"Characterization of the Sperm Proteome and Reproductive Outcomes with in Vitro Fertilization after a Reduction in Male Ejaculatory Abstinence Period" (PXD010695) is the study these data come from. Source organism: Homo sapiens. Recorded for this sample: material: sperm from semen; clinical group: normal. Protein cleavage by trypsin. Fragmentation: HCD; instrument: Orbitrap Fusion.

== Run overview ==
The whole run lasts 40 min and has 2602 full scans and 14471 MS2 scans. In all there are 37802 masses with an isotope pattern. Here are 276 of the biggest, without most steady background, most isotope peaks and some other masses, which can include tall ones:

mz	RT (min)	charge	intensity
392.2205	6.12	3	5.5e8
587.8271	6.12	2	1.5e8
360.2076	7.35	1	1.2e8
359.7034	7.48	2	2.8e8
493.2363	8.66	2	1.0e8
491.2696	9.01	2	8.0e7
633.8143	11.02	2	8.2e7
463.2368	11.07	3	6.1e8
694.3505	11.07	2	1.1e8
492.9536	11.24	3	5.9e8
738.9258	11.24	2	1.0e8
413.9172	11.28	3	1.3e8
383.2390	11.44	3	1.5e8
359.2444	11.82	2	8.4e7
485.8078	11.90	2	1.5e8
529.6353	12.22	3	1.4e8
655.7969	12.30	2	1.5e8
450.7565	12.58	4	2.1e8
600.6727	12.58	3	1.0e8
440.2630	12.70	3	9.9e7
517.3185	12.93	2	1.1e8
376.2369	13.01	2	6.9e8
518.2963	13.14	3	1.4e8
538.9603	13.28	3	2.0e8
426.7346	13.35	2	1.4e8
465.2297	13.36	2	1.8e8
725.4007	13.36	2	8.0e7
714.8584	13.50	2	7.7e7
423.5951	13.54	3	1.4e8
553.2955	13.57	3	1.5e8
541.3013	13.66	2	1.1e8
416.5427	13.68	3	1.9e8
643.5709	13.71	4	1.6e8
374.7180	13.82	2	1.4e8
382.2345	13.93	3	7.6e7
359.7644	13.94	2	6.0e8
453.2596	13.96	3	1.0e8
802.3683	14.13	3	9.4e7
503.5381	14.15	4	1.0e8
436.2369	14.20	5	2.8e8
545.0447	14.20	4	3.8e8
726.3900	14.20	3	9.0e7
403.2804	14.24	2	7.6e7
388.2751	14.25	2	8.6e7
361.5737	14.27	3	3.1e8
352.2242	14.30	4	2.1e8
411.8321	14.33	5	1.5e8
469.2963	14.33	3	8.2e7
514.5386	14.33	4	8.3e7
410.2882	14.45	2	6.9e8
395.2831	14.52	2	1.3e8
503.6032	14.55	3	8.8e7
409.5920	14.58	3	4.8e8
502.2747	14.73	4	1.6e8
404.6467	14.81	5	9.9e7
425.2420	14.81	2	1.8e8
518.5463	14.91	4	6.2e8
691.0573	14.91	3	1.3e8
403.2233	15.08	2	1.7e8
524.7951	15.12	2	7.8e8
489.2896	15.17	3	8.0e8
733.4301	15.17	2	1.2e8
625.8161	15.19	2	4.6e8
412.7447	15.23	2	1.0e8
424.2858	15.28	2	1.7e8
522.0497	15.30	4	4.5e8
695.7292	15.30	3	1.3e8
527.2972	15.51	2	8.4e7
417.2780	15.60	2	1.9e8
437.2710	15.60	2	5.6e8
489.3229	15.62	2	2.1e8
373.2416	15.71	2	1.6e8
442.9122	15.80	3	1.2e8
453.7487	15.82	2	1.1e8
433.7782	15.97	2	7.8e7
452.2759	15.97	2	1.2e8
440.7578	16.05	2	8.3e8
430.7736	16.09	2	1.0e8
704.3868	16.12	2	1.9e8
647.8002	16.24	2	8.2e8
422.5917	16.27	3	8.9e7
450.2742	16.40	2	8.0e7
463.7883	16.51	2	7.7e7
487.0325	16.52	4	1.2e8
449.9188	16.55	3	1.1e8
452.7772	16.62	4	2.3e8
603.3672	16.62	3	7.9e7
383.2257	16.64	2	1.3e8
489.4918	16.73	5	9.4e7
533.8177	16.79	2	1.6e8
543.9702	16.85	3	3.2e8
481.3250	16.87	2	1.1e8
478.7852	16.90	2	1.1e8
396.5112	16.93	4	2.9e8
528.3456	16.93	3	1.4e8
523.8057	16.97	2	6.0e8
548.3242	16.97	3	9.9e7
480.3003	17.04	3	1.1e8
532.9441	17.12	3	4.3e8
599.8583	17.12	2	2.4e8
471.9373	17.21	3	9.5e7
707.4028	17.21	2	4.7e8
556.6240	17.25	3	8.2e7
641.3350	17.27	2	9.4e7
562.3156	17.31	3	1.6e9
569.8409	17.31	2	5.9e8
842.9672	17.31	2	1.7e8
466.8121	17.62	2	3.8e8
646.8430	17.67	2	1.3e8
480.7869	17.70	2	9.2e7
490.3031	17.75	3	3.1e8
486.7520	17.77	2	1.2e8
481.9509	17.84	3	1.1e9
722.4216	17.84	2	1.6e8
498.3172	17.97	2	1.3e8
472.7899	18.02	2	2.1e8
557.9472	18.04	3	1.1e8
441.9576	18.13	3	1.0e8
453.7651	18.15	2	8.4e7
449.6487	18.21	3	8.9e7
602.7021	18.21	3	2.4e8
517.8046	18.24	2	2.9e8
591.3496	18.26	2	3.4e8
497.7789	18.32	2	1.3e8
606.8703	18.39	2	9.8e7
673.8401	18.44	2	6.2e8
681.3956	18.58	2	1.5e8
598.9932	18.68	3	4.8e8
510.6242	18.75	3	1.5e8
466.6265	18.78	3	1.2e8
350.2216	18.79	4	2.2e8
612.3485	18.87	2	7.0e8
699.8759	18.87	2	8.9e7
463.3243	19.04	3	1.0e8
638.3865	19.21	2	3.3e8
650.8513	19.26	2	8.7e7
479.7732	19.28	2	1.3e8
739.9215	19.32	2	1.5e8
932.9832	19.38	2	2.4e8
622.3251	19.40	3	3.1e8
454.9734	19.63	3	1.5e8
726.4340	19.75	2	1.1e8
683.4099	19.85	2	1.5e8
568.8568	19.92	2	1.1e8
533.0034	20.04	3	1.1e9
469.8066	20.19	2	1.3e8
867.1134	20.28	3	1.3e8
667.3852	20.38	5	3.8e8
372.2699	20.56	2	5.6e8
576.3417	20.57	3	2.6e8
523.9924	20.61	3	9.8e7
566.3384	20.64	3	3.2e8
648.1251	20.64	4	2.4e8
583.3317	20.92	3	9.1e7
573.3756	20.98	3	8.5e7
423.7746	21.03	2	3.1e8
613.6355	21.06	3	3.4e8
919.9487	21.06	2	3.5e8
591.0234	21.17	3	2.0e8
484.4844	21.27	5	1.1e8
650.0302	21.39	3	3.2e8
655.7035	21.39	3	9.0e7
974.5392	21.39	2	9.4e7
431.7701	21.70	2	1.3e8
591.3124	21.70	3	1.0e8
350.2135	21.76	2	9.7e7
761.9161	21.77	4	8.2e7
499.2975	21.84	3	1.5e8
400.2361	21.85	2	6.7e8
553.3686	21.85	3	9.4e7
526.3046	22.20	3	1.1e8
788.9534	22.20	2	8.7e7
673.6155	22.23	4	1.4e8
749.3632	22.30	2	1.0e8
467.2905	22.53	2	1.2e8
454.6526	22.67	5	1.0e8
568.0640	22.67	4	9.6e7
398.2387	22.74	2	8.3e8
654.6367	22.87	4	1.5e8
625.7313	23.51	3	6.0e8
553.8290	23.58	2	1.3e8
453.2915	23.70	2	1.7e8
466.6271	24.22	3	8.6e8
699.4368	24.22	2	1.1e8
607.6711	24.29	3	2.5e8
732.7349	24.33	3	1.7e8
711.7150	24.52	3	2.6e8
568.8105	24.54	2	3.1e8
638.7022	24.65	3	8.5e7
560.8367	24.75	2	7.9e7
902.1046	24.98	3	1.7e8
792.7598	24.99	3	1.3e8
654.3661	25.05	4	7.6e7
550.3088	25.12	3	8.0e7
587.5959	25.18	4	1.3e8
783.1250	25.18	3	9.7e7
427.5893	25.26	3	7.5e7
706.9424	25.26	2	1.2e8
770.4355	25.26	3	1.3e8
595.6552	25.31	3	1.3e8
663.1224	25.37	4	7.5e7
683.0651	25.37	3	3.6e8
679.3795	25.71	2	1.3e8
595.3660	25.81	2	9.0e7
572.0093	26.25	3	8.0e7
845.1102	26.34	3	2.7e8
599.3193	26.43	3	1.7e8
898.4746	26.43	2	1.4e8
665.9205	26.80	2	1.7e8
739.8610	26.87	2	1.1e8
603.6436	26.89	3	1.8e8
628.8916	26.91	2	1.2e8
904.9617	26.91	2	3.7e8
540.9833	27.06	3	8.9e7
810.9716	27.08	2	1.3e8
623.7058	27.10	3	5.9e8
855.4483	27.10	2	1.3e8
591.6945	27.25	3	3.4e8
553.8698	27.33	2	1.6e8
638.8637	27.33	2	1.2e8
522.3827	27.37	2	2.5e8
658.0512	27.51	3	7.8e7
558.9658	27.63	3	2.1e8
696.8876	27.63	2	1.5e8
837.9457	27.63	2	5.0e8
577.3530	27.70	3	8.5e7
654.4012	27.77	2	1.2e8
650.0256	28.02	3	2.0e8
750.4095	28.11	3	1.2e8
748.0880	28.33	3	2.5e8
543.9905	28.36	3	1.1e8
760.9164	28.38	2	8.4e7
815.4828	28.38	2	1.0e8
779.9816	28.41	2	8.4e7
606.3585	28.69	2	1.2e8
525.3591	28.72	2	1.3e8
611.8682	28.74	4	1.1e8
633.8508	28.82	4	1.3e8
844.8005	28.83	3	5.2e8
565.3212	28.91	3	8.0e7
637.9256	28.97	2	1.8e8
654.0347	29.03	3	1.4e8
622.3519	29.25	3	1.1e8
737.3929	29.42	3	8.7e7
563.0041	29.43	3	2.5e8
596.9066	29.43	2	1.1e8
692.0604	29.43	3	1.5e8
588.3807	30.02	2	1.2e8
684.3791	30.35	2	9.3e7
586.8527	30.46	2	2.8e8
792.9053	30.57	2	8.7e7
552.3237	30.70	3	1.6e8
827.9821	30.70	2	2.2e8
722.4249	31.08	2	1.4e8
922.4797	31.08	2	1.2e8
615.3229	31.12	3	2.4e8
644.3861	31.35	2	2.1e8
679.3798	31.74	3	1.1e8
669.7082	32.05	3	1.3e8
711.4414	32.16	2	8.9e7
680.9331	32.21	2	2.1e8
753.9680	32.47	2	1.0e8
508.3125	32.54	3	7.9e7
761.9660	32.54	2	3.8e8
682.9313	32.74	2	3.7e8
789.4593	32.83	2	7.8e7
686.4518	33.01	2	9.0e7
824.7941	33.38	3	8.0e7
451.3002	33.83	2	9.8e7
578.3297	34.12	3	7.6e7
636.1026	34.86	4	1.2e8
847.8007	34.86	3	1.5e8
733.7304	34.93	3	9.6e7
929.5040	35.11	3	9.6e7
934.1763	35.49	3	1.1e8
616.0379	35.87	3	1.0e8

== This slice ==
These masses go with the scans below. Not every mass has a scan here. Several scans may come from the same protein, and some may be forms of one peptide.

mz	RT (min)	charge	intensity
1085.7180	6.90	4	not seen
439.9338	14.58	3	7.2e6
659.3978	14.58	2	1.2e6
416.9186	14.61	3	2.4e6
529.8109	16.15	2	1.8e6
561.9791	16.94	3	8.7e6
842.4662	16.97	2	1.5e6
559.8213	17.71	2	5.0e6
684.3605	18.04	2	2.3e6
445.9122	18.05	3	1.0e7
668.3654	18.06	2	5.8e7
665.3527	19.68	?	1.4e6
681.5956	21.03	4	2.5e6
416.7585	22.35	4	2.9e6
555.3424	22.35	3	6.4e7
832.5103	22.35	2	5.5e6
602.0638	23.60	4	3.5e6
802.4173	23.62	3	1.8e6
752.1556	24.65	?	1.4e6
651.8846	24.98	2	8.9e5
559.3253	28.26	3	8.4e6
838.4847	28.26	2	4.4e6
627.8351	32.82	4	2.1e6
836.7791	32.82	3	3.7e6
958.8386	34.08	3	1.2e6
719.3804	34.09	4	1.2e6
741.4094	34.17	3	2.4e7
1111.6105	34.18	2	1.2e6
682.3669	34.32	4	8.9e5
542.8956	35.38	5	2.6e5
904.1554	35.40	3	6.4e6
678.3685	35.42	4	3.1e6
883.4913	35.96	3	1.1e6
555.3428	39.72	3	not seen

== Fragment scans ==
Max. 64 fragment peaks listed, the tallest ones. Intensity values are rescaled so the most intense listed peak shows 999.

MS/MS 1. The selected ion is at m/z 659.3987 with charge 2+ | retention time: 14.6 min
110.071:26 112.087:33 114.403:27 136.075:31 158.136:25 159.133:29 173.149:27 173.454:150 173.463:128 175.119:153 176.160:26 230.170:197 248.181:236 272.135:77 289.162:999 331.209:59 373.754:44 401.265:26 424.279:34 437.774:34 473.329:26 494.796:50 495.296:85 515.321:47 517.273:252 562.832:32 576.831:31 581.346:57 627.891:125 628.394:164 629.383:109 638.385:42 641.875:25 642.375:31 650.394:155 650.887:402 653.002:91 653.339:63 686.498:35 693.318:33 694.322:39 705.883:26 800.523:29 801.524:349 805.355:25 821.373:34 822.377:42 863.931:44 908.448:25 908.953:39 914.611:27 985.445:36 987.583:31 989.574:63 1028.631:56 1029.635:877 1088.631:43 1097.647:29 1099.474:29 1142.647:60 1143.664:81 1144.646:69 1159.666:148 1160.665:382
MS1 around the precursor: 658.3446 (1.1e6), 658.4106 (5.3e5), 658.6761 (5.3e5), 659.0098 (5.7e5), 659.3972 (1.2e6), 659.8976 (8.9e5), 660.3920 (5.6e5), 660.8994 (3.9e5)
First choice: [TMT6plex]-VK[TMT6plex]DLDNR
Match probability: 0.99
Other candidates: -
From: Dolichyl-diphosphooligosaccharide--protein glycosyltransferase subunit STT3A (STT3A, P46977)
Annotated peaks:
175.119 y1
289.162 y2
517.273 y4
686.498 b2
801.524 b3
914.611 b4
1029.635 b5
515.321 b5++
272.135 y2-NH3
650.394 parent-H2O++
650.887 parent-NH3++
112.087 imm(R-NH3)
230.170 intact tag

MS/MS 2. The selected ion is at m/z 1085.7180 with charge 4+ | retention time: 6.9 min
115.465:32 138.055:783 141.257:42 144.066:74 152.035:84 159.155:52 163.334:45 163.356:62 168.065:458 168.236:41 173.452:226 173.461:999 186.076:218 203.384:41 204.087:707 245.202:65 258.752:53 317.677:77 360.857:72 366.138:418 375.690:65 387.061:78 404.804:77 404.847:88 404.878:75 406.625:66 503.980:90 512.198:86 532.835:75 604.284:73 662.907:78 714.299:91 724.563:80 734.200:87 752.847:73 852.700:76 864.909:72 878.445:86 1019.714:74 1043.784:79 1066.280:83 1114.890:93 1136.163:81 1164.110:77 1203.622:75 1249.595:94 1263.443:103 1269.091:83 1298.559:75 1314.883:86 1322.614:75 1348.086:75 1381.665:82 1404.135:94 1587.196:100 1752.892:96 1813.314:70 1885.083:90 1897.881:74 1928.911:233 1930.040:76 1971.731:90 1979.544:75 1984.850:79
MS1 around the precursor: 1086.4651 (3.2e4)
First choice: none found

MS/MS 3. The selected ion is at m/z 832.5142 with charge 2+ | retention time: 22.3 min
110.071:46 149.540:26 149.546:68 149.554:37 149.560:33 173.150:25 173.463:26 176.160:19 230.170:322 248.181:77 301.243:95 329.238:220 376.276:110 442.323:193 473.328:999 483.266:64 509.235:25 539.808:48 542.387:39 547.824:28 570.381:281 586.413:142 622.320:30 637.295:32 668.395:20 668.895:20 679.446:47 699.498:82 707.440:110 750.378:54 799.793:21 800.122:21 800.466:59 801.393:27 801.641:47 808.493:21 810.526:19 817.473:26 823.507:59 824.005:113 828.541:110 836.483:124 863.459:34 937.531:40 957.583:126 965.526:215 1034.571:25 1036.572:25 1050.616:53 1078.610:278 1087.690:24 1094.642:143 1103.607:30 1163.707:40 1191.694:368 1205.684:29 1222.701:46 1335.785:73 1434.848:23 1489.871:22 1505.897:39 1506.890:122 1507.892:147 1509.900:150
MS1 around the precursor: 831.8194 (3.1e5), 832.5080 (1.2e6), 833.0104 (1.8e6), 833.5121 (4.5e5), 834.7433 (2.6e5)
First choice: [TMT6plex]-VLQHEELLPK[TMT6plex]
Match probability: 0.99
Other candidates: -
From: Sperm-associated microtubule inner protein 5 (SPMIP5, Q8WW14)
Annotated peaks:
376.276 y1
473.328 y2
586.413 y3
699.498 y4
828.541 y5
957.583 y6
1094.642 y7
547.824 y7++
1222.701 y8
1335.785 y9
668.395 y9++
329.238 b1
442.323 b2
570.381 b3
707.440 b4
836.483 b5
965.526 b6
483.266 b6++
1078.610 b7
539.808 b7++
1191.694 b8
810.526 y5-H2O
301.243 a1
542.387 a3
679.446 a4
808.493 a5
937.531 a6
1050.616 a7
1163.707 a8
823.507 parent-H2O++
824.005 parent-NH3++
509.235 HEEL internal
110.071 imm(H)
230.170 intact tag
668.895 y9++ 13C

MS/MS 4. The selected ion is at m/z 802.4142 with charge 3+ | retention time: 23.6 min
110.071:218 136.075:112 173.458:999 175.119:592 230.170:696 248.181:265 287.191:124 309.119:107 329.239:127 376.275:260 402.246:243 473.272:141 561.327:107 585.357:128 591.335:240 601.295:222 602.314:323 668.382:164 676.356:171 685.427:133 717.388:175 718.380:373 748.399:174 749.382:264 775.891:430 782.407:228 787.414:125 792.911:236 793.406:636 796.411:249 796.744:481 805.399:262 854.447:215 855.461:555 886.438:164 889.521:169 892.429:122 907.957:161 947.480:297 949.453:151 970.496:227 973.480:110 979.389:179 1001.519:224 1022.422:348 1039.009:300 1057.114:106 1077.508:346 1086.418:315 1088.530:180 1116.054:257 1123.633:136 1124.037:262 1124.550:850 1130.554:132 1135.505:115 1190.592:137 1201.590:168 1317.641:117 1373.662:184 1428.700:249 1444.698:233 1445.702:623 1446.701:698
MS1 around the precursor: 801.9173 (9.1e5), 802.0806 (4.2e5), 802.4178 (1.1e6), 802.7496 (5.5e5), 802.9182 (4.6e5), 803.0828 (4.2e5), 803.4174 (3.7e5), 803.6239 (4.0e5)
First choice: [TMT6plex]-VFDENK[TMT6plex]EDDLTELSHR
Match probability: 0.90
Other candidates: -
From: Protein diaphanous homolog 2 (DIAPH2, O60879)
Annotated peaks:
175.119 y1
855.461 y7
970.496 y8
907.957 y13++
1039.009 y15++
329.239 b1
591.335 b3
718.380 b8++
775.891 b9++
947.480 b12++
1116.054 b15++
796.411 parent-H2O+++
796.744 parent-NH3+++
110.071 imm(H)
230.170 intact tag
Another precursor seems to contribute: [TMT6plex]-GWEFHSVELNR (2+, m/z 801.92): y3 402.246, b2 473.272, b3 602.314, y6 717.388, b4 749.382, y7 854.447, b5 886.438, b6 973.480, y8 1001.519, y9 1130.554, b8 1201.590

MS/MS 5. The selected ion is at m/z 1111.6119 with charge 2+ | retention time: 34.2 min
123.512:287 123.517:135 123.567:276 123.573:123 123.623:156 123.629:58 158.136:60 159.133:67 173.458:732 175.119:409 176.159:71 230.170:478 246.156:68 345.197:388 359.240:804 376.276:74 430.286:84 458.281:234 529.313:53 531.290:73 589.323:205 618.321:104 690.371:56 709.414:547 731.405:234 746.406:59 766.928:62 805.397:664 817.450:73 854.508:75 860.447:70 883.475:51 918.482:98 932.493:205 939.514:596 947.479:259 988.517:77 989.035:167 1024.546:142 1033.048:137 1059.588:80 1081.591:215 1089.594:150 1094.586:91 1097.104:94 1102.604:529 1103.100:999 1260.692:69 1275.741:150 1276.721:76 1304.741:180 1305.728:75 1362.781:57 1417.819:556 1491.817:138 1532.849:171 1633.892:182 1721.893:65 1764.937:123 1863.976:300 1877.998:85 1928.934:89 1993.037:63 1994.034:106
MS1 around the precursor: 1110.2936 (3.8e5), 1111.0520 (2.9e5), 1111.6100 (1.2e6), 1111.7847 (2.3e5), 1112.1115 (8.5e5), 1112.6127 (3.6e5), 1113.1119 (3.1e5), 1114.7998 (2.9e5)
First choice: [TMT6plex]-DLMTDLK[TMT6plex]SEISGDLAR
Match probability: 0.99
Other candidates: -
From: Annexin A6 (ANXA6, P08133)
Annotated peaks:
175.119 y1
246.156 y2
359.240 y3
531.290 y5
618.321 y6
731.405 y7
860.447 y8
947.479 y9
1304.741 y10
1417.819 y11
709.414 y11++
1532.849 y12
766.928 y12++
1633.892 y13
817.450 y13++
1764.937 y14
939.514 y15++
345.197 b1
458.281 b2
589.323 b3
690.371 b4
805.397 b5
918.482 b6
1275.741 b7
1362.781 b8
1491.817 b9
746.406 b9++
1863.976 b13
932.493 b13++
989.035 b14++
1024.546 b15++
430.286 a2
1102.604 parent-H2O++
1103.100 parent-NH3++
230.170 intact tag

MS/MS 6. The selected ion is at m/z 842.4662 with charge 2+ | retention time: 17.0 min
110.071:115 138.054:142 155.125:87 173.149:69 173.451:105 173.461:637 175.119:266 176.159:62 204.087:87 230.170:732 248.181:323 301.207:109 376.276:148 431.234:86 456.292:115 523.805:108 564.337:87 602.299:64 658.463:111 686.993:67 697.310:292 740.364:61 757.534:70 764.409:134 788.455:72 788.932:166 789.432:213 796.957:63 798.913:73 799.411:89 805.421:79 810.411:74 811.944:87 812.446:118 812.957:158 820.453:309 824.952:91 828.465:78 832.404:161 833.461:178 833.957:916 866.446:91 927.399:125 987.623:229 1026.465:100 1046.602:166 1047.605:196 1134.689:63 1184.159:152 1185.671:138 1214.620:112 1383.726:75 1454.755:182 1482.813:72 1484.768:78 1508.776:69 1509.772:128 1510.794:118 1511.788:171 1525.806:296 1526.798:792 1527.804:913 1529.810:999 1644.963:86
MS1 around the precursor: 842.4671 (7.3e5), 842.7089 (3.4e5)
First choice: [TMT6plex]-AK[TMT6plex]VTEFGC[Carbamidomethyl]GTR
Match probability: 0.99
Other candidates: -
From: Sperm-associated microtubule inner protein 5 (SPMIP5, Q8WW14)
Annotated peaks:
175.119 y1
697.310 y6
927.399 y8
1026.465 y9
1383.726 y10
301.207 b1
658.463 b2
757.534 b3
987.623 b5
1134.689 b6
833.461 parent-H2O++
833.957 parent-NH3++
230.170 intact tag

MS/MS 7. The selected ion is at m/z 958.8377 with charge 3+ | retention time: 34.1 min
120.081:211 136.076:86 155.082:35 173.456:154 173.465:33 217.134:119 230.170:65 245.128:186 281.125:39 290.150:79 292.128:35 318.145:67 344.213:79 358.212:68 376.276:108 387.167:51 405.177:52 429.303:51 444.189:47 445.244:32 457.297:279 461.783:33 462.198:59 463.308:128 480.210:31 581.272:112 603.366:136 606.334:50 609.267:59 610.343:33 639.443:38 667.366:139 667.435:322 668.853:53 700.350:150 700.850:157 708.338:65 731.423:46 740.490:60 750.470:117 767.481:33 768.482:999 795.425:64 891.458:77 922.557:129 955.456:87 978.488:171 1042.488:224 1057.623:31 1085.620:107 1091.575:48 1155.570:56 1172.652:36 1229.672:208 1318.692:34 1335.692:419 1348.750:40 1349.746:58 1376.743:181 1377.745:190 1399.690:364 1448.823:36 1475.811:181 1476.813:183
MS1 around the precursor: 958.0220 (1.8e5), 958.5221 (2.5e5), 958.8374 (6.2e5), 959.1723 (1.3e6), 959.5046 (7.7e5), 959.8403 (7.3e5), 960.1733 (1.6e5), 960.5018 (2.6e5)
First choice: [TMT6plex]-NLPITPGYSGFVPFLSC[Carbamidomethyl]QGM[Oxidation]SK[TMT6plex]
Match probability: 0.99
Other candidates: -
From: Sperm-associated microtubule inner protein 5 (SPMIP5, Q8WW14)
Annotated peaks:
376.276 y1
463.308 y2
610.343 y3
667.366 y4
795.425 y5
955.456 y6
1042.488 y7
1155.570 y8
1399.690 y10
700.350 y10++
344.213 b1
457.297 b2
667.435 b4
768.482 b5
922.557 b7
1085.620 b8
1172.652 b9
1229.672 b10
1376.743 b11
1475.811 b12
603.366 y4-CH4SO
731.423 y5-CH4SO
891.458 y6-CH4SO
978.488 y7-CH4SO
1091.575 y8-CH4SO
1335.692 y10-CH4SO
750.470 b5-H2O
429.303 a2
639.443 a4
740.490 a5
1057.623 a8
1348.750 a11
155.082 PG internal
217.134 PF-CO internal
245.128 PF internal
292.128 SGF internal
318.145 PGY internal
358.212 PFL internal
405.177 PGYS internal
445.244 PFLS internal
462.198 PGYSG internal
609.267 PGYSGF internal
120.081 imm(F)
136.076 imm(Y)
230.170 intact tag
700.850 y10++ 13C
1349.746 a11 13C
1377.745 b11 13C
1476.813 b12 13C

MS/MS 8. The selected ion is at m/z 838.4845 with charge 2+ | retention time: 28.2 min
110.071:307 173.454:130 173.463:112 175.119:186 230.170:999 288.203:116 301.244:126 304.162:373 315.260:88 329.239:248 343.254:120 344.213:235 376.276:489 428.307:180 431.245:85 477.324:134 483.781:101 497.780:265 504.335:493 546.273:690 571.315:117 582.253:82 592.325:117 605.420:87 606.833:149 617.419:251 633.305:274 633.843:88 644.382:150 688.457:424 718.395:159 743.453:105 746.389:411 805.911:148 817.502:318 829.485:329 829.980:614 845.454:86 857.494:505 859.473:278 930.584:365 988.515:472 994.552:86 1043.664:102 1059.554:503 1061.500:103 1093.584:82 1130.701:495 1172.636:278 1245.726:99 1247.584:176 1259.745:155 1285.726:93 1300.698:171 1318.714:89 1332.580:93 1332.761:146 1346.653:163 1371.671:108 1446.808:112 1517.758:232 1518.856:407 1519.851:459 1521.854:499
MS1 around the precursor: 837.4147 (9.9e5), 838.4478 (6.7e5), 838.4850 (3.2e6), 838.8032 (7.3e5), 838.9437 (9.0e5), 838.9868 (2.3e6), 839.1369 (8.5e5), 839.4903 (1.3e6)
First choice: [TMT6plex]-NSDSILEAIQK[TMT6plex]
Match probability: 0.99
Other candidates: -
From: NADH dehydrogenase [ubiquinone] flavoprotein 2, mitochondrial (NDUFV2, P19404)
Annotated peaks:
376.276 y1
504.335 y2
617.419 y3
688.457 y4
817.502 y5
930.584 y6
1043.664 y7
1130.701 y8
1245.726 y9
1332.761 y10
344.213 b1
431.245 b2
546.273 b3
633.305 b4
746.389 b5
859.473 b6
988.515 b7
1059.554 b8
1172.636 b9
1300.698 b10
718.395 a5
829.485 parent-H2O++
829.980 parent-NH3++
230.170 intact tag
Another precursor seems to contribute: [TMT6plex]-VVWC[Carbamidomethyl]AVGEQELR (2+, m/z 837.94): y1 175.119, y2 288.203, b2 428.307, b5 845.454, y9 1061.500, y10 1247.584, y11 1346.653

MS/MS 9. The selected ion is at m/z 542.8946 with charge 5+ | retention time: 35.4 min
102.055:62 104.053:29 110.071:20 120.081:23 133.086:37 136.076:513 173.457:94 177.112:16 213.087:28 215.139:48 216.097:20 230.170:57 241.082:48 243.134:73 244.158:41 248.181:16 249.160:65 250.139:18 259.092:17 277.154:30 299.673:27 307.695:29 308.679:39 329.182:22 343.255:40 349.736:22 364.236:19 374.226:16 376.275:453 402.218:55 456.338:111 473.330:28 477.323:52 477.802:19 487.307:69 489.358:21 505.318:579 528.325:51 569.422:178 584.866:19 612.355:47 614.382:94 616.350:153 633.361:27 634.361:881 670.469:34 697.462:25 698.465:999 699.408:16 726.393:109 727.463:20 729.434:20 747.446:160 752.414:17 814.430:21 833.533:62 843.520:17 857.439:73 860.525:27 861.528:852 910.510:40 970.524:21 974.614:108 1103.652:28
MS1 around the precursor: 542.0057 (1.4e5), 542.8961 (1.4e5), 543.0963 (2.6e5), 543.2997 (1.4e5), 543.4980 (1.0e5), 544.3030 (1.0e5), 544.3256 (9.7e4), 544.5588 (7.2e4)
First choice: [TMT6plex]-DGPLNMILDDGGDLTNLIHTK[TMT6plex]
Match probability: 0.99
Other candidates: -
From: Adenosylhomocysteinase (AHCY, P23526)
Annotated peaks:
376.275 y1
477.323 y2
614.382 y3
307.695 y3++
727.463 y4
364.236 y4++
477.802 y6++
528.325 y7++
584.866 y8++
699.408 y11++
814.430 y13++
402.218 b2
612.355 b4
726.393 b5
857.439 b6
970.524 b7
374.226 a2
104.053 imm(M)
110.071 imm(H)
230.170 intact tag

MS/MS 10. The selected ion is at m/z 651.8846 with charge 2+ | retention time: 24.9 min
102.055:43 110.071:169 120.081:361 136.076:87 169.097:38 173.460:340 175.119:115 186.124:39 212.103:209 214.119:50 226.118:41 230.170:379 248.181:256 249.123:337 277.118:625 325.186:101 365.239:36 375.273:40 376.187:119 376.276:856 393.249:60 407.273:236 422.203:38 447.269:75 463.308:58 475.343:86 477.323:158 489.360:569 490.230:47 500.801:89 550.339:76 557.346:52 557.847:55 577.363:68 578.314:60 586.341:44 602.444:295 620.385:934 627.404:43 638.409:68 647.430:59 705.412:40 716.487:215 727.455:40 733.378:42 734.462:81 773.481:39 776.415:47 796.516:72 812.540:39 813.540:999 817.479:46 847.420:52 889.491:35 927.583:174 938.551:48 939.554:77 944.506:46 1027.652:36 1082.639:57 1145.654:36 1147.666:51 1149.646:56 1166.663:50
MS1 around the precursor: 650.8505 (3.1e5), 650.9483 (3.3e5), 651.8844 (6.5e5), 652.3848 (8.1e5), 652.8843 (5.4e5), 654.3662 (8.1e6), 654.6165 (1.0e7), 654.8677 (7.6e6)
First choice: FEVNPNLIK[TMT6plex]
Match probability: 0.99
Other candidates: -
From: CTP synthase 2 (CTPS2, Q9NRF8)
Annotated peaks:
376.276 y1
489.360 y2
602.444 y3
716.487 y4
813.540 y5
407.273 y5++
927.583 y6
277.118 b2
376.187 b3
490.230 b4
796.516 y5-NH3
249.123 a2
186.124 VN-CO internal
212.103 NP internal
214.119 VN internal
325.186 PNL internal
102.055 imm(E)
120.081 imm(F)
230.170 intact tag

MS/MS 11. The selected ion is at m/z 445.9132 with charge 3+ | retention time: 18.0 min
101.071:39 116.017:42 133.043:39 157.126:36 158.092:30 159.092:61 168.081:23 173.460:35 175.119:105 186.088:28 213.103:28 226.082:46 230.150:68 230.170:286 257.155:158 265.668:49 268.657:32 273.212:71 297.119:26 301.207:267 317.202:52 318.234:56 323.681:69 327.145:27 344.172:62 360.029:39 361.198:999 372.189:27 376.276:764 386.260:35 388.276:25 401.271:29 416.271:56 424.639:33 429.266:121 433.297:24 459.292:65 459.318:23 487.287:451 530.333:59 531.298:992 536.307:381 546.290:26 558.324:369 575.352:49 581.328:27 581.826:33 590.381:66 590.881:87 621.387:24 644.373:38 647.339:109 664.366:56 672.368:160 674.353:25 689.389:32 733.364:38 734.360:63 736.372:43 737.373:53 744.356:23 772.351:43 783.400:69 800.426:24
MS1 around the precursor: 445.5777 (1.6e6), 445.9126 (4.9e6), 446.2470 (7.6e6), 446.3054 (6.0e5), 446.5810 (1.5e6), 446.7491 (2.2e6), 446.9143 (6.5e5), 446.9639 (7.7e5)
First choice: [TMT6plex]-AWANQC[Carbamidomethyl]K[TMT6plex]
Match probability: 0.99
Other candidates: -
From: GLIPR1-like protein 1 (GLIPR1L1, Q6UWM5)
Annotated peaks:
376.276 y1
536.307 y2
268.657 y2++
664.366 y3
301.207 b1
487.287 b2
558.324 b3
672.368 b4
800.426 b5
647.339 y3-NH3
783.400 b5-NH3
273.212 a1
459.292 a2
530.333 a3
644.373 a4
158.092 AN-CO internal
186.088 AN internal
101.071 imm(Q)
133.043 imm(C(cam))
159.092 imm(W)
230.170 intact tag

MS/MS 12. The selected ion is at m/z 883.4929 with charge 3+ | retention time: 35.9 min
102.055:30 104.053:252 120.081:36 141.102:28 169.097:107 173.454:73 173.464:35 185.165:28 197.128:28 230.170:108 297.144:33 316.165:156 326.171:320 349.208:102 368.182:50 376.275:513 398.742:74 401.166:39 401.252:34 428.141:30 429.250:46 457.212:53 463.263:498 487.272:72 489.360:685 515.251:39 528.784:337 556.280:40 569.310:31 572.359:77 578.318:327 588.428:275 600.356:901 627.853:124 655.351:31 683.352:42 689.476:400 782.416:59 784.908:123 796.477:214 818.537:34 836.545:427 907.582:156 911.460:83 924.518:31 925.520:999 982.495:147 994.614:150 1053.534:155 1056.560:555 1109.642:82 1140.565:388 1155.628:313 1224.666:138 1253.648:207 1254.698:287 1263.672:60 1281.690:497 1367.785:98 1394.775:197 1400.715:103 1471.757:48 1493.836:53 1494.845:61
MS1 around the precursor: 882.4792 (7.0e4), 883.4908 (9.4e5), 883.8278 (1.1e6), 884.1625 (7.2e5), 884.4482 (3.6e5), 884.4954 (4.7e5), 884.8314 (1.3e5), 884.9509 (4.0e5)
First choice: [TMT6plex]-AEGIPVEMVVIGDDSAFTVLK[TMT6plex]
Match probability: 0.99
Other candidates: -
From: Triokinase/FMN cyclase (TKFC, Q3LXA3)
Annotated peaks:
376.275 y1
489.360 y2
588.428 y3
689.476 y4
836.545 y5
907.582 y6
994.614 y7
1109.642 y8
1224.666 y9
1281.690 y10
1394.775 y11
1493.836 y12
487.272 b3
600.356 b4
796.477 b6
925.520 b7
1056.560 b8
1155.628 b9
1254.698 b10
1367.785 b11
818.537 y5-H2O
1263.672 y10-H2O
572.359 a4
197.128 PV internal
326.171 PVE internal
401.166 IGDD internal
457.212 PVEM internal
556.280 PVEMV internal
655.351 PVEMVV internal
102.055 imm(E)
104.053 imm(M)
120.081 imm(F)
230.170 intact tag
1494.845 y12 13C

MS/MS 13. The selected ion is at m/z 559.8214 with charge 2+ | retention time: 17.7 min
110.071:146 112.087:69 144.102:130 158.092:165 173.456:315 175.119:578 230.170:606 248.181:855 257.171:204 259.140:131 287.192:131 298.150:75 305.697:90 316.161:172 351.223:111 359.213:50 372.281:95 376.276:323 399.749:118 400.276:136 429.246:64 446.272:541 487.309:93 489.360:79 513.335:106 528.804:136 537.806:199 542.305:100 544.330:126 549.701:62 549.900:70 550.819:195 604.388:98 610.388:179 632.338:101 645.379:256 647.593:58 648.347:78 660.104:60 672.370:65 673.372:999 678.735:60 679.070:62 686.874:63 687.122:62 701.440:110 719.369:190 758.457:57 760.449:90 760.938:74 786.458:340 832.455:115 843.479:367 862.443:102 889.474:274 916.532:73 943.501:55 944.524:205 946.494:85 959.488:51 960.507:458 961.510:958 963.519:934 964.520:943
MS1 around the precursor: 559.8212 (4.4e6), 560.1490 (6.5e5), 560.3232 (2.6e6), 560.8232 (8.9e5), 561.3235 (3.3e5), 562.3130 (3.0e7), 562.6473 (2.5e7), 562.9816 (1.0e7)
First choice: [TMT6plex]-GLSGELGTR
Match probability: 0.99
Other candidates: -
From: Outer dynein arm-docking complex subunit 4 (ODAD4, Q96NG3)
Annotated peaks:
175.119 y1
446.272 y4
632.338 y6
719.369 y7
832.455 y8
287.192 b1
400.276 b2
487.309 b3
544.330 b4
673.372 b5
786.458 b6
843.479 b7
944.524 b8
158.092 y1-NH3
259.140 y2-NH3
316.161 y3-NH3
429.246 y4-NH3
372.281 a2
645.379 a5
758.457 a6
916.532 a8
550.819 parent-H2O++
112.087 imm(R-NH3)
230.170 intact tag

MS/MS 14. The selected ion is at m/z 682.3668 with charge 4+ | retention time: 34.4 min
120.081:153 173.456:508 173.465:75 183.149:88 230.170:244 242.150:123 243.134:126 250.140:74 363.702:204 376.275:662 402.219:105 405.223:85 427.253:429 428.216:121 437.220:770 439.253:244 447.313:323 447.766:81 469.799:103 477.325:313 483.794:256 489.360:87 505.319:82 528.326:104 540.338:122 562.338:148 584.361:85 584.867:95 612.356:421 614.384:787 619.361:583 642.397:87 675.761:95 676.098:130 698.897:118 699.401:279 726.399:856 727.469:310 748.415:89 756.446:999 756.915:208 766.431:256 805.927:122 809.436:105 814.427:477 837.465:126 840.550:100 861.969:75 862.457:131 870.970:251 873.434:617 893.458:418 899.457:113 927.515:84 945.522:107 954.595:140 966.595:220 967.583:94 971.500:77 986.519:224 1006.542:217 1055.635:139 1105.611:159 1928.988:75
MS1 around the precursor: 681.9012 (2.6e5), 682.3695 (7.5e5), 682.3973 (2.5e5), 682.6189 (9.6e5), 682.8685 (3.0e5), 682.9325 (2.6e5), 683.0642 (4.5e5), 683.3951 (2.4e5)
Relative to scan 9, the neutral mass is about 16.00 Da heavier. The peaks in common include that scan's y1, y2, y3, y4, y7++, y8++, y11++ and y13++. Shifted by that mass: that scan's b6 to 873.434, b7 to 986.519.
First choice: [TMT6plex]-DGPLNM[Oxidation]ILDDGGDLTNLIHTK[TMT6plex]
Match probability: 0.99
Other candidates: -
From: Adenosylhomocysteinase (AHCY, P23526)
Annotated peaks:
376.275 y1
477.325 y2
614.384 y3
727.469 y4
840.550 y5
954.595 y6
1055.635 y7
528.326 y7++
584.867 y8++
699.401 y11++
756.915 y12++
814.427 y13++
870.970 y14++
927.515 y15++
402.219 b2
612.356 b4
726.399 b5
873.434 b6
986.519 b7
861.969 y14-H2O++
862.457 y14-NH3++
809.436 b6-CH4SO
584.361 a4
230.170 intact tag

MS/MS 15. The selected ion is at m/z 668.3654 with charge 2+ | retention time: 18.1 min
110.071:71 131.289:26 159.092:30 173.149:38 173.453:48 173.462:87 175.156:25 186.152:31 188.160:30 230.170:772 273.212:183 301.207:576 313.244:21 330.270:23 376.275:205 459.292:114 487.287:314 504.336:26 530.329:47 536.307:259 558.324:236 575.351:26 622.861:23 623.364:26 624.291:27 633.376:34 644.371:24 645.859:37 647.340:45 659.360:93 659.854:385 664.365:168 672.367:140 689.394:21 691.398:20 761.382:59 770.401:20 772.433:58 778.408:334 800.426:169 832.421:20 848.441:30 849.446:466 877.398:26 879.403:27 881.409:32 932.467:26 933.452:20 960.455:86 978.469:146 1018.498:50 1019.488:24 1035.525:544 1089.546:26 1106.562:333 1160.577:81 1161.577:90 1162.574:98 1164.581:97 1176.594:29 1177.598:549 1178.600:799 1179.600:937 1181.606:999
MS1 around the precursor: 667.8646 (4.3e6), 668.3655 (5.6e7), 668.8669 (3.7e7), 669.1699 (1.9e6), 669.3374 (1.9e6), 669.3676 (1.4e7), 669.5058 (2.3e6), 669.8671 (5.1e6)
Same neutral mass as scan 11, in a different charge state and at about the same time. The peaks in common include that scan's b1, b2, b3, b4, b5, y1, y2 and y3.
First choice: [TMT6plex]-AWANQC[Carbamidomethyl]K[TMT6plex]
Match probability: 0.99
Other candidates: -
From: GLIPR1-like protein 1 (GLIPR1L1, Q6UWM5)
Annotated peaks:
376.275 y1
536.307 y2
664.365 y3
778.408 y4
849.446 y5
1035.525 y6
301.207 b1
487.287 b2
558.324 b3
672.367 b4
800.426 b5
960.455 b6
647.340 y3-NH3
761.382 y4-NH3
832.421 y5-NH3
1018.498 y6-NH3
273.212 a1
459.292 a2
530.329 a3
644.371 a4
772.433 a5
932.467 a6
659.360 parent-H2O++
659.854 parent-NH3++
159.092 imm(W)
230.170 intact tag

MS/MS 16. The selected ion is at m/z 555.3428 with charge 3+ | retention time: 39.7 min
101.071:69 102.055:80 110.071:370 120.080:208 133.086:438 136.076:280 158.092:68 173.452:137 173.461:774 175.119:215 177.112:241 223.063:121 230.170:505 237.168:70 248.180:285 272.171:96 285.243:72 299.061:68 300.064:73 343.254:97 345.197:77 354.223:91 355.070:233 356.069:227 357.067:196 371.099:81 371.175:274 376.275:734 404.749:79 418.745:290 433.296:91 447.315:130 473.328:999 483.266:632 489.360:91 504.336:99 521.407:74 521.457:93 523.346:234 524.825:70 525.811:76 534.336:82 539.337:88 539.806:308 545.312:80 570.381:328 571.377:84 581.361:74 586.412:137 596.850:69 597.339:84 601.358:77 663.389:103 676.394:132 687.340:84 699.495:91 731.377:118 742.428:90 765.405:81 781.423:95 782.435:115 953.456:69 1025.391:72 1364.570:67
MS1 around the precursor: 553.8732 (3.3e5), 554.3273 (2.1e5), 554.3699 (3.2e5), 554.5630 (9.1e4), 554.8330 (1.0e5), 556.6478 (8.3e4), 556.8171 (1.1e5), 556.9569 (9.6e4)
Same neutral mass as scan 3, in a different charge state, but 17 min later. The peaks in common include scan 3's b3, b6++, b7++, y1, y2, y3 and y4.
First choice: [TMT6plex]-VLQHEELLPK[TMT6plex]
Match probability: 0.98
Other candidates: -
From: Sperm-associated microtubule inner protein 5 (SPMIP5, Q8WW14)
Annotated peaks:
376.275 y1
473.328 y2
237.168 y2++
586.412 y3
699.495 y4
570.381 b3
354.223 b4++
418.745 b5++
483.266 b6++
539.806 b7++
101.071 imm(Q)
102.055 imm(E)
110.071 imm(H)
230.170 intact tag

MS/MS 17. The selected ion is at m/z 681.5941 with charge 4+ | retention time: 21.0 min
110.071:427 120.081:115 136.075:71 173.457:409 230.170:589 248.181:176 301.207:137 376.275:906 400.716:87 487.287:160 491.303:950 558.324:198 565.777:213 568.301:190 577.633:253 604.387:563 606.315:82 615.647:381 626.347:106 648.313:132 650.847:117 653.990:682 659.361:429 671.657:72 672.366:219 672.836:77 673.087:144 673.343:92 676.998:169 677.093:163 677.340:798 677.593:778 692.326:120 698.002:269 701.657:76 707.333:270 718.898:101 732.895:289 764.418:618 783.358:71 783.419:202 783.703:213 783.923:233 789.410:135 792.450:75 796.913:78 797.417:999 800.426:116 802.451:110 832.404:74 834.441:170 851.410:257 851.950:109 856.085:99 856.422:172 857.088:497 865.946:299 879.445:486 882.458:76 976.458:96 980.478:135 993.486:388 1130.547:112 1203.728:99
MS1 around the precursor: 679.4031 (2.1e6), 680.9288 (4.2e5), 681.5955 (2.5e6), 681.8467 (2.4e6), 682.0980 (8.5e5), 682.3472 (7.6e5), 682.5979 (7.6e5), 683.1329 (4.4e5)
Relative to scan 11, this peptide measures about 1387.63 Da heavier. Shared peaks include scan 11's b1, b2, b3, b4, b5 and y1.
First choice: [TMT6plex]-AWANQC[Carbamidomethyl]K[TMT6plex]FEHNDC[Carbamidomethyl]LDK[TMT6plex]
Match probability: 0.99
Other candidates: -
From: GLIPR1-like protein 1 (GLIPR1L1, Q6UWM5)
Annotated peaks:
376.275 y1
491.303 y2
604.387 y3
764.418 y4
879.445 y5
993.486 y6
1130.547 y7
565.777 y7++
882.458 y10++
301.207 b1
487.287 b2
558.324 b3
672.366 b4
800.426 b5
659.361 b7++
732.895 b8++
797.417 b9++
865.946 b10++
577.633 b10+++
615.647 b11+++
980.478 b12++
653.990 b12+++
707.333 b13+++
976.458 y6-NH3
650.847 b7-NH3++
677.093 parent-H2O++++
677.340 parent-NH3++++
110.071 imm(H)
120.081 imm(F)
230.170 intact tag
677.593 parent-NH3++++ 13C

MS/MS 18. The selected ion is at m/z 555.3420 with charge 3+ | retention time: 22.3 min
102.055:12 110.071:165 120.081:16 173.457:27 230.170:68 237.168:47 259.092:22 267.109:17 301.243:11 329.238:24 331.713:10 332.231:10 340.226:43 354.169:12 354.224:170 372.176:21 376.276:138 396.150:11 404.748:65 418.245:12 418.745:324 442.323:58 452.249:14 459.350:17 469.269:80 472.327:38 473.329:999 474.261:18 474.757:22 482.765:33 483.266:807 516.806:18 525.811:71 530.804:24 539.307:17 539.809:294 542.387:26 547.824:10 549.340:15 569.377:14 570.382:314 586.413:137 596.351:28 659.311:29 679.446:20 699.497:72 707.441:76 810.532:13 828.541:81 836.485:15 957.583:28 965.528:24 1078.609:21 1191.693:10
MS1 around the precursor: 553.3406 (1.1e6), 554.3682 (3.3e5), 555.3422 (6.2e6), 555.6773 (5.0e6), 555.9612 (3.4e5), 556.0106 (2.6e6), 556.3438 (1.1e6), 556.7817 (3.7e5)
Same precursor as scan 16, but 17 min earlier. Shared peaks include that scan's b5++, b6++, b7++, y1, y2, y2++, y3 and y4.
First choice: [TMT6plex]-VLQHEELLPK[TMT6plex]
Match probability: 0.99
Other candidates: -
From: Sperm-associated microtubule inner protein 5 (SPMIP5, Q8WW14)
Annotated peaks:
376.276 y1
473.329 y2
237.168 y2++
586.413 y3
699.497 y4
828.541 y5
957.583 y6
547.824 y7++
329.238 b1
442.323 b2
570.382 b3
707.441 b4
354.224 b4++
836.485 b5
418.745 b5++
965.528 b6
483.266 b6++
1078.609 b7
539.809 b7++
1191.693 b8
596.351 b8++
810.532 y5-H2O
539.307 y7-NH3++
474.261 b6-H2O++
474.757 b6-NH3++
530.804 b7-H2O++
301.243 a1
542.387 a3
679.446 a4
549.340 parent-H2O+++
259.092 EE internal
267.109 HE internal
354.169 EEL-H2O internal
372.176 EEL internal
396.150 HEE internal
102.055 imm(E)
110.071 imm(H)
230.170 intact tag

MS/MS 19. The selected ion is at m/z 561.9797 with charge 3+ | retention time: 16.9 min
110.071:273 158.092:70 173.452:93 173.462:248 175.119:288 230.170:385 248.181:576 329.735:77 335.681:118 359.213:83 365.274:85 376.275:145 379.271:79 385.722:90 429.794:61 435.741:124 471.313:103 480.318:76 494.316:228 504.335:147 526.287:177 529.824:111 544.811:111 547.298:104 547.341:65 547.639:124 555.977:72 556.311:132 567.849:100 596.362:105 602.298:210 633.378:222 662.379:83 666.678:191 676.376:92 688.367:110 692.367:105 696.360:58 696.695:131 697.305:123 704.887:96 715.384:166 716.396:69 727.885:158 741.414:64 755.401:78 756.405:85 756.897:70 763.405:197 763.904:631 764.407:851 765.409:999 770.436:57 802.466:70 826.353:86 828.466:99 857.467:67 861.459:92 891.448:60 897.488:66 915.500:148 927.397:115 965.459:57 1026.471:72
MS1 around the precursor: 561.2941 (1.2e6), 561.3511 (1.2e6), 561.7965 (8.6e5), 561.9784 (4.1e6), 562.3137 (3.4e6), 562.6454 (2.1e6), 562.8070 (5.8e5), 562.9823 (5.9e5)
The same neutral mass as scan 6, at another charge and at about the same time. Shared peaks include scan 6's y1, y6, y8 and y9.
First choice: [TMT6plex]-AK[TMT6plex]VTEFGC[Carbamidomethyl]GTR
Match probability: 0.99
Other candidates: -
From: Sperm-associated microtubule inner protein 5 (SPMIP5, Q8WW14)
Annotated peaks:
175.119 y1
697.305 y6
826.353 y7
927.397 y8
1026.471 y9
692.367 y10++
329.735 b2++
379.271 b3++
429.794 b4++
494.316 b5++
567.849 b6++
596.362 b7++
676.376 b8++
704.887 b9++
158.092 y1-NH3
555.977 parent-H2O+++
230.170 intact tag
556.311 parent-H2O+++ 13C
Another precursor seems to contribute: [TMT6plex]-EQDLLSHEQK[TMT6plex] (3+, m/z 562.31): y1 376.275, y2 504.335, b3 602.298, y3 633.378, b4 715.384, y4 770.436, b5 828.466, y5 857.467, b6 915.500

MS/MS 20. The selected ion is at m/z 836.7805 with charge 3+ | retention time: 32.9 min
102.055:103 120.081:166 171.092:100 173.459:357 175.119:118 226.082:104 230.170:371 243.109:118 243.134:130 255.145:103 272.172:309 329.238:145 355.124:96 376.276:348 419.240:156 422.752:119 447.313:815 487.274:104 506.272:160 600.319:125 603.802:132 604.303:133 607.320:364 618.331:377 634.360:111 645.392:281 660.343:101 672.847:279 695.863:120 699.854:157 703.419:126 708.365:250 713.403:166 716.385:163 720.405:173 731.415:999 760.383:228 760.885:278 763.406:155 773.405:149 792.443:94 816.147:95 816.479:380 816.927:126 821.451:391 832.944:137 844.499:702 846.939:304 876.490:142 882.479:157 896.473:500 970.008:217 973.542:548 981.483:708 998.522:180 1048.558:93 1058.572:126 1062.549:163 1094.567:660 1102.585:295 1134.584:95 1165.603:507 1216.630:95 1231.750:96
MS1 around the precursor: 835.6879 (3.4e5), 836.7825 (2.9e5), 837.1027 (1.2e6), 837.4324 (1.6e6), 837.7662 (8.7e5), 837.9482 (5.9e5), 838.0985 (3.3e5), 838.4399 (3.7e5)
First choice: [TMT6plex]-RFEETGQELAELLEEEK[TMT6plex]
Match probability: 0.90
Other candidates: -
From: ADP-ribosylation factor-like protein 3 (ARL3, P36405)
Annotated peaks:
376.276 y1
634.360 y3
763.406 y4
876.490 y5
716.385 y10++
603.802 b8++
660.343 b9++
695.863 b10++
760.383 b11++
816.927 b12++
102.055 imm(E)
120.081 imm(F)
230.170 intact tag
604.303 b8++ 13C
760.885 b11++ 13C

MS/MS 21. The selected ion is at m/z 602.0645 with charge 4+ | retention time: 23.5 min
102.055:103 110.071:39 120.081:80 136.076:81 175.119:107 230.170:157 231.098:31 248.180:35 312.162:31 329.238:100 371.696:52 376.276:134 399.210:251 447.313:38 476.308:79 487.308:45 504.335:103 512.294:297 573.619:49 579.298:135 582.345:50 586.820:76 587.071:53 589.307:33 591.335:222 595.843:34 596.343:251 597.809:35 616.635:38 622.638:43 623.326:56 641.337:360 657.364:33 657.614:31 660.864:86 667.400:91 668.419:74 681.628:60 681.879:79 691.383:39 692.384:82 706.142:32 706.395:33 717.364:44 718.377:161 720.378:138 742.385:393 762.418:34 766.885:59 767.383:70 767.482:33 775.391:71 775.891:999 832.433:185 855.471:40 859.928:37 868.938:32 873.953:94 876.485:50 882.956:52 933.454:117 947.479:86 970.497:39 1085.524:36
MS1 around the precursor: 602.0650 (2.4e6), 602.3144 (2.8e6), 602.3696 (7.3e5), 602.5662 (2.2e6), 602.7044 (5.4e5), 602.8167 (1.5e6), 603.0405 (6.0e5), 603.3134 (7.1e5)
Same neutral mass as scan 4, at another charge and at about the same time. Shared peaks include scan 4's b1, b3, b8++, b9++, b12++, y1, y7 and y8.
First choice: [TMT6plex]-VFDENK[TMT6plex]EDDLTELSHR
Match probability: 0.99
Other candidates: -
From: Protein diaphanous homolog 2 (DIAPH2, O60879)
Annotated peaks:
175.119 y1
399.210 y3
512.294 y4
641.337 y5
742.385 y6
371.696 y6++
855.471 y7
970.497 y8
1085.524 y9
329.238 b1
476.308 b2
591.335 b3
720.378 b4
596.343 b6++
660.864 b7++
718.377 b8++
775.891 b9++
832.433 b10++
882.956 b11++
947.479 b12++
623.326 y5-H2O
766.885 b9-H2O++
767.383 b9-NH3++
873.953 b11-H2O++
692.384 a4
597.809 parent-NH3++++
231.098 TE internal
487.308 K[TMT6plex]E internal
717.364 K[TMT6plex]EDD internal
102.055 imm(E)
110.071 imm(H)
120.081 imm(F)
230.170 intact tag

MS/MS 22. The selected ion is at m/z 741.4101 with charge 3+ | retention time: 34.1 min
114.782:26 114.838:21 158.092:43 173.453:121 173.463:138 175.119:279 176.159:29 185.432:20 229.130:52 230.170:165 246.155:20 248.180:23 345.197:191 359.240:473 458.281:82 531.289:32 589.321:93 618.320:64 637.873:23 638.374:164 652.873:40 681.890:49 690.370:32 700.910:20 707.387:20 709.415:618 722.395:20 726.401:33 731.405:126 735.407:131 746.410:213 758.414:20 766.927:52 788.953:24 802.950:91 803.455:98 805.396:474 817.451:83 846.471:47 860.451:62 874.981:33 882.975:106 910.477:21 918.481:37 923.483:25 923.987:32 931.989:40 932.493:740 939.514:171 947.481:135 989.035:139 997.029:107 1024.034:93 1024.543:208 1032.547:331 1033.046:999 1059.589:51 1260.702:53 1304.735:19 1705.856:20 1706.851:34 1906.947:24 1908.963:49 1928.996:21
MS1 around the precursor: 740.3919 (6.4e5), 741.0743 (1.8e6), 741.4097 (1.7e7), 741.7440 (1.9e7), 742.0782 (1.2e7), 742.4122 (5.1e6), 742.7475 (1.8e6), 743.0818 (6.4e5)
The same neutral mass as scan 5, at another charge and at about the same time. Shared peaks include scan 5's y7, y8, y9, y10, y11++, y12++, y13++ and y15++.
First choice: [TMT6plex]-DLMTDLK[TMT6plex]SEISGDLAR
Match probability: 0.99
Other candidates: -
From: Annexin A6 (ANXA6, P08133)
Annotated peaks:
175.119 y1
246.155 y2
359.240 y3
531.289 y5
618.320 y6
731.405 y7
860.451 y8
947.481 y9
1304.735 y10
652.873 y10++
709.415 y11++
766.927 y12++
817.451 y13++
882.975 y14++
939.514 y15++
345.197 b1
458.281 b2
589.321 b3
690.370 b4
805.396 b5
918.481 b6
638.374 b7++
681.890 b8++
746.410 b9++
802.950 b10++
846.471 b11++
874.981 b12++
932.493 b13++
989.035 b14++
158.092 y1-NH3
229.130 y2-NH3
758.414 y12-NH3++
923.483 b13-H2O++
923.987 b13-NH3++
735.407 parent-H2O+++
230.170 intact tag
803.455 b10++ 13C

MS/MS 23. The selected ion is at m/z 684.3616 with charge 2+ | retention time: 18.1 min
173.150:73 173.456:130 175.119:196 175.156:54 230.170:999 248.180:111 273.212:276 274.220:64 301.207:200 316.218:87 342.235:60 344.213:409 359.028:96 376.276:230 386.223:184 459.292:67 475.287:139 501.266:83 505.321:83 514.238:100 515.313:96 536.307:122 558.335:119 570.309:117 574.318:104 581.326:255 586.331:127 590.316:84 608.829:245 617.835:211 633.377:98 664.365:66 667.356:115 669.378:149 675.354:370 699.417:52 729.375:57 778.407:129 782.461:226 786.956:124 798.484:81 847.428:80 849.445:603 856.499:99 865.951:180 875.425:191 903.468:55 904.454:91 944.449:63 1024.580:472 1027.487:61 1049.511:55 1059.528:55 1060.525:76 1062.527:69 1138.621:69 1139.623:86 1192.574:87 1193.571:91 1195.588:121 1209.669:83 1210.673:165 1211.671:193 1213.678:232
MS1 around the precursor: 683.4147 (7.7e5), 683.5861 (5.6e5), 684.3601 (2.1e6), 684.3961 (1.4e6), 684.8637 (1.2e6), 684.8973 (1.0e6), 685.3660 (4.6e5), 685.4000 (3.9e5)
Against scan 11, this peptide measures about 31.99 Da heavier. Shared peaks include that scan's b1, y1, y2 and y3. Shifted by that mass: that scan's b3 to 590.316.
First choice: [TMT6plex]-AW[Dioxidation]ANQC[Carbamidomethyl]K[TMT6plex]
Match probability: 0.90
Other candidates: -
From: GLIPR1-like protein 1 (GLIPR1L1, Q6UWM5)
Annotated peaks:
376.276 y1
536.307 y2
664.365 y3
778.407 y4
849.445 y5
301.207 b1
590.316 b3
501.266 b2-H2O
273.212 a1
675.354 parent-H2O++
230.170 intact tag

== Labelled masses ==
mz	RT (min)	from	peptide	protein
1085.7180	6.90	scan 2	unassigned	-
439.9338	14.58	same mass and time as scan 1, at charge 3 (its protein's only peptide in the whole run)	[TMT6plex]-VK[TMT6plex]DLDNR	STT3A (rests on one peptide)
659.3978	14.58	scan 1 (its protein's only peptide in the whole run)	[TMT6plex]-VK[TMT6plex]DLDNR	STT3A (rests on one peptide)
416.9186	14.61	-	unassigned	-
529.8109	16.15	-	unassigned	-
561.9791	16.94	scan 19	[TMT6plex]-AK[TMT6plex]VTEFGC[Carbamidomethyl]GTR	SPMIP5
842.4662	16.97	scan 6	[TMT6plex]-AK[TMT6plex]VTEFGC[Carbamidomethyl]GTR	SPMIP5
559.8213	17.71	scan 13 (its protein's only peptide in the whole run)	[TMT6plex]-GLSGELGTR	ODAD4 (rests on one peptide)
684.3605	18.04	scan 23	[TMT6plex]-AW[Dioxidation]ANQC[Carbamidomethyl]K[TMT6plex]	GLIPR1L1
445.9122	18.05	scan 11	[TMT6plex]-AWANQC[Carbamidomethyl]K[TMT6plex]	GLIPR1L1
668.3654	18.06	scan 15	[TMT6plex]-AWANQC[Carbamidomethyl]K[TMT6plex]	GLIPR1L1
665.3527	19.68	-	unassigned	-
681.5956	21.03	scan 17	[TMT6plex]-AWANQC[Carbamidomethyl]K[TMT6plex]FEHNDC[Carbamidomethyl]LDK[TMT6plex]	GLIPR1L1
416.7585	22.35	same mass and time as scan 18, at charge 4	[TMT6plex]-VLQHEELLPK[TMT6plex]	SPMIP5
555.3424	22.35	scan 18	[TMT6plex]-VLQHEELLPK[TMT6plex]	SPMIP5
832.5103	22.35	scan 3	[TMT6plex]-VLQHEELLPK[TMT6plex]	SPMIP5
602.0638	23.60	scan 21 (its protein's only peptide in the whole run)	[TMT6plex]-VFDENK[TMT6plex]EDDLTELSHR	DIAPH2 (rests on one peptide)
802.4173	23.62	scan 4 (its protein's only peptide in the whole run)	[TMT6plex]-VFDENK[TMT6plex]EDDLTELSHR	DIAPH2 (rests on one peptide)
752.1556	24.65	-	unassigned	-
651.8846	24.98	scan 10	FEVNPNLIK[TMT6plex]	CTPS2
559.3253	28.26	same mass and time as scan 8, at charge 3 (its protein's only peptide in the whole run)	[TMT6plex]-NSDSILEAIQK[TMT6plex]	NDUFV2 (rests on one peptide)
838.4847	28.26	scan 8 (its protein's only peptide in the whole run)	[TMT6plex]-NSDSILEAIQK[TMT6plex]	NDUFV2 (rests on one peptide)
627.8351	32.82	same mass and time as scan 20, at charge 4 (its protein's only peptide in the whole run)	[TMT6plex]-RFEETGQELAELLEEEK[TMT6plex]	ARL3 (rests on one peptide)
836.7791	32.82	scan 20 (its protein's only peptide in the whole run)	[TMT6plex]-RFEETGQELAELLEEEK[TMT6plex]	ARL3 (rests on one peptide)
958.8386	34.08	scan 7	[TMT6plex]-NLPITPGYSGFVPFLSC[Carbamidomethyl]QGM[Oxidation]SK[TMT6plex]	SPMIP5
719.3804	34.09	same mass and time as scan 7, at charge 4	[TMT6plex]-NLPITPGYSGFVPFLSC[Carbamidomethyl]QGM[Oxidation]SK[TMT6plex]	SPMIP5
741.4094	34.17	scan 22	[TMT6plex]-DLMTDLK[TMT6plex]SEISGDLAR	ANXA6
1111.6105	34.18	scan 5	[TMT6plex]-DLMTDLK[TMT6plex]SEISGDLAR	ANXA6
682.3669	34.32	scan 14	[TMT6plex]-DGPLNM[Oxidation]ILDDGGDLTNLIHTK[TMT6plex]	AHCY
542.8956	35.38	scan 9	[TMT6plex]-DGPLNMILDDGGDLTNLIHTK[TMT6plex]	AHCY
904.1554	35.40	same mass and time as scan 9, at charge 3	[TMT6plex]-DGPLNMILDDGGDLTNLIHTK[TMT6plex]	AHCY
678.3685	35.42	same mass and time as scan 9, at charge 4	[TMT6plex]-DGPLNMILDDGGDLTNLIHTK[TMT6plex]	AHCY
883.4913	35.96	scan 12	[TMT6plex]-AEGIPVEMVVIGDDSAFTVLK[TMT6plex]	TKFC
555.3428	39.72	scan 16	[TMT6plex]-VLQHEELLPK[TMT6plex]	SPMIP5

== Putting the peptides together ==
- Scans 3, 6, 7, 16, 18 and 19: 3 peptides of Sperm-associated microtubule inner protein 5 (SPMIP5, Q8WW14). These scans cover residues 10-31, 115-125 and 170-179 of its 234 residues.
- Scans 11, 15, 17 and 23: 2 peptides of GLIPR1-like protein 1 (GLIPR1L1, Q6UWM5). These scans cover residues 70-85 of its 242 residues.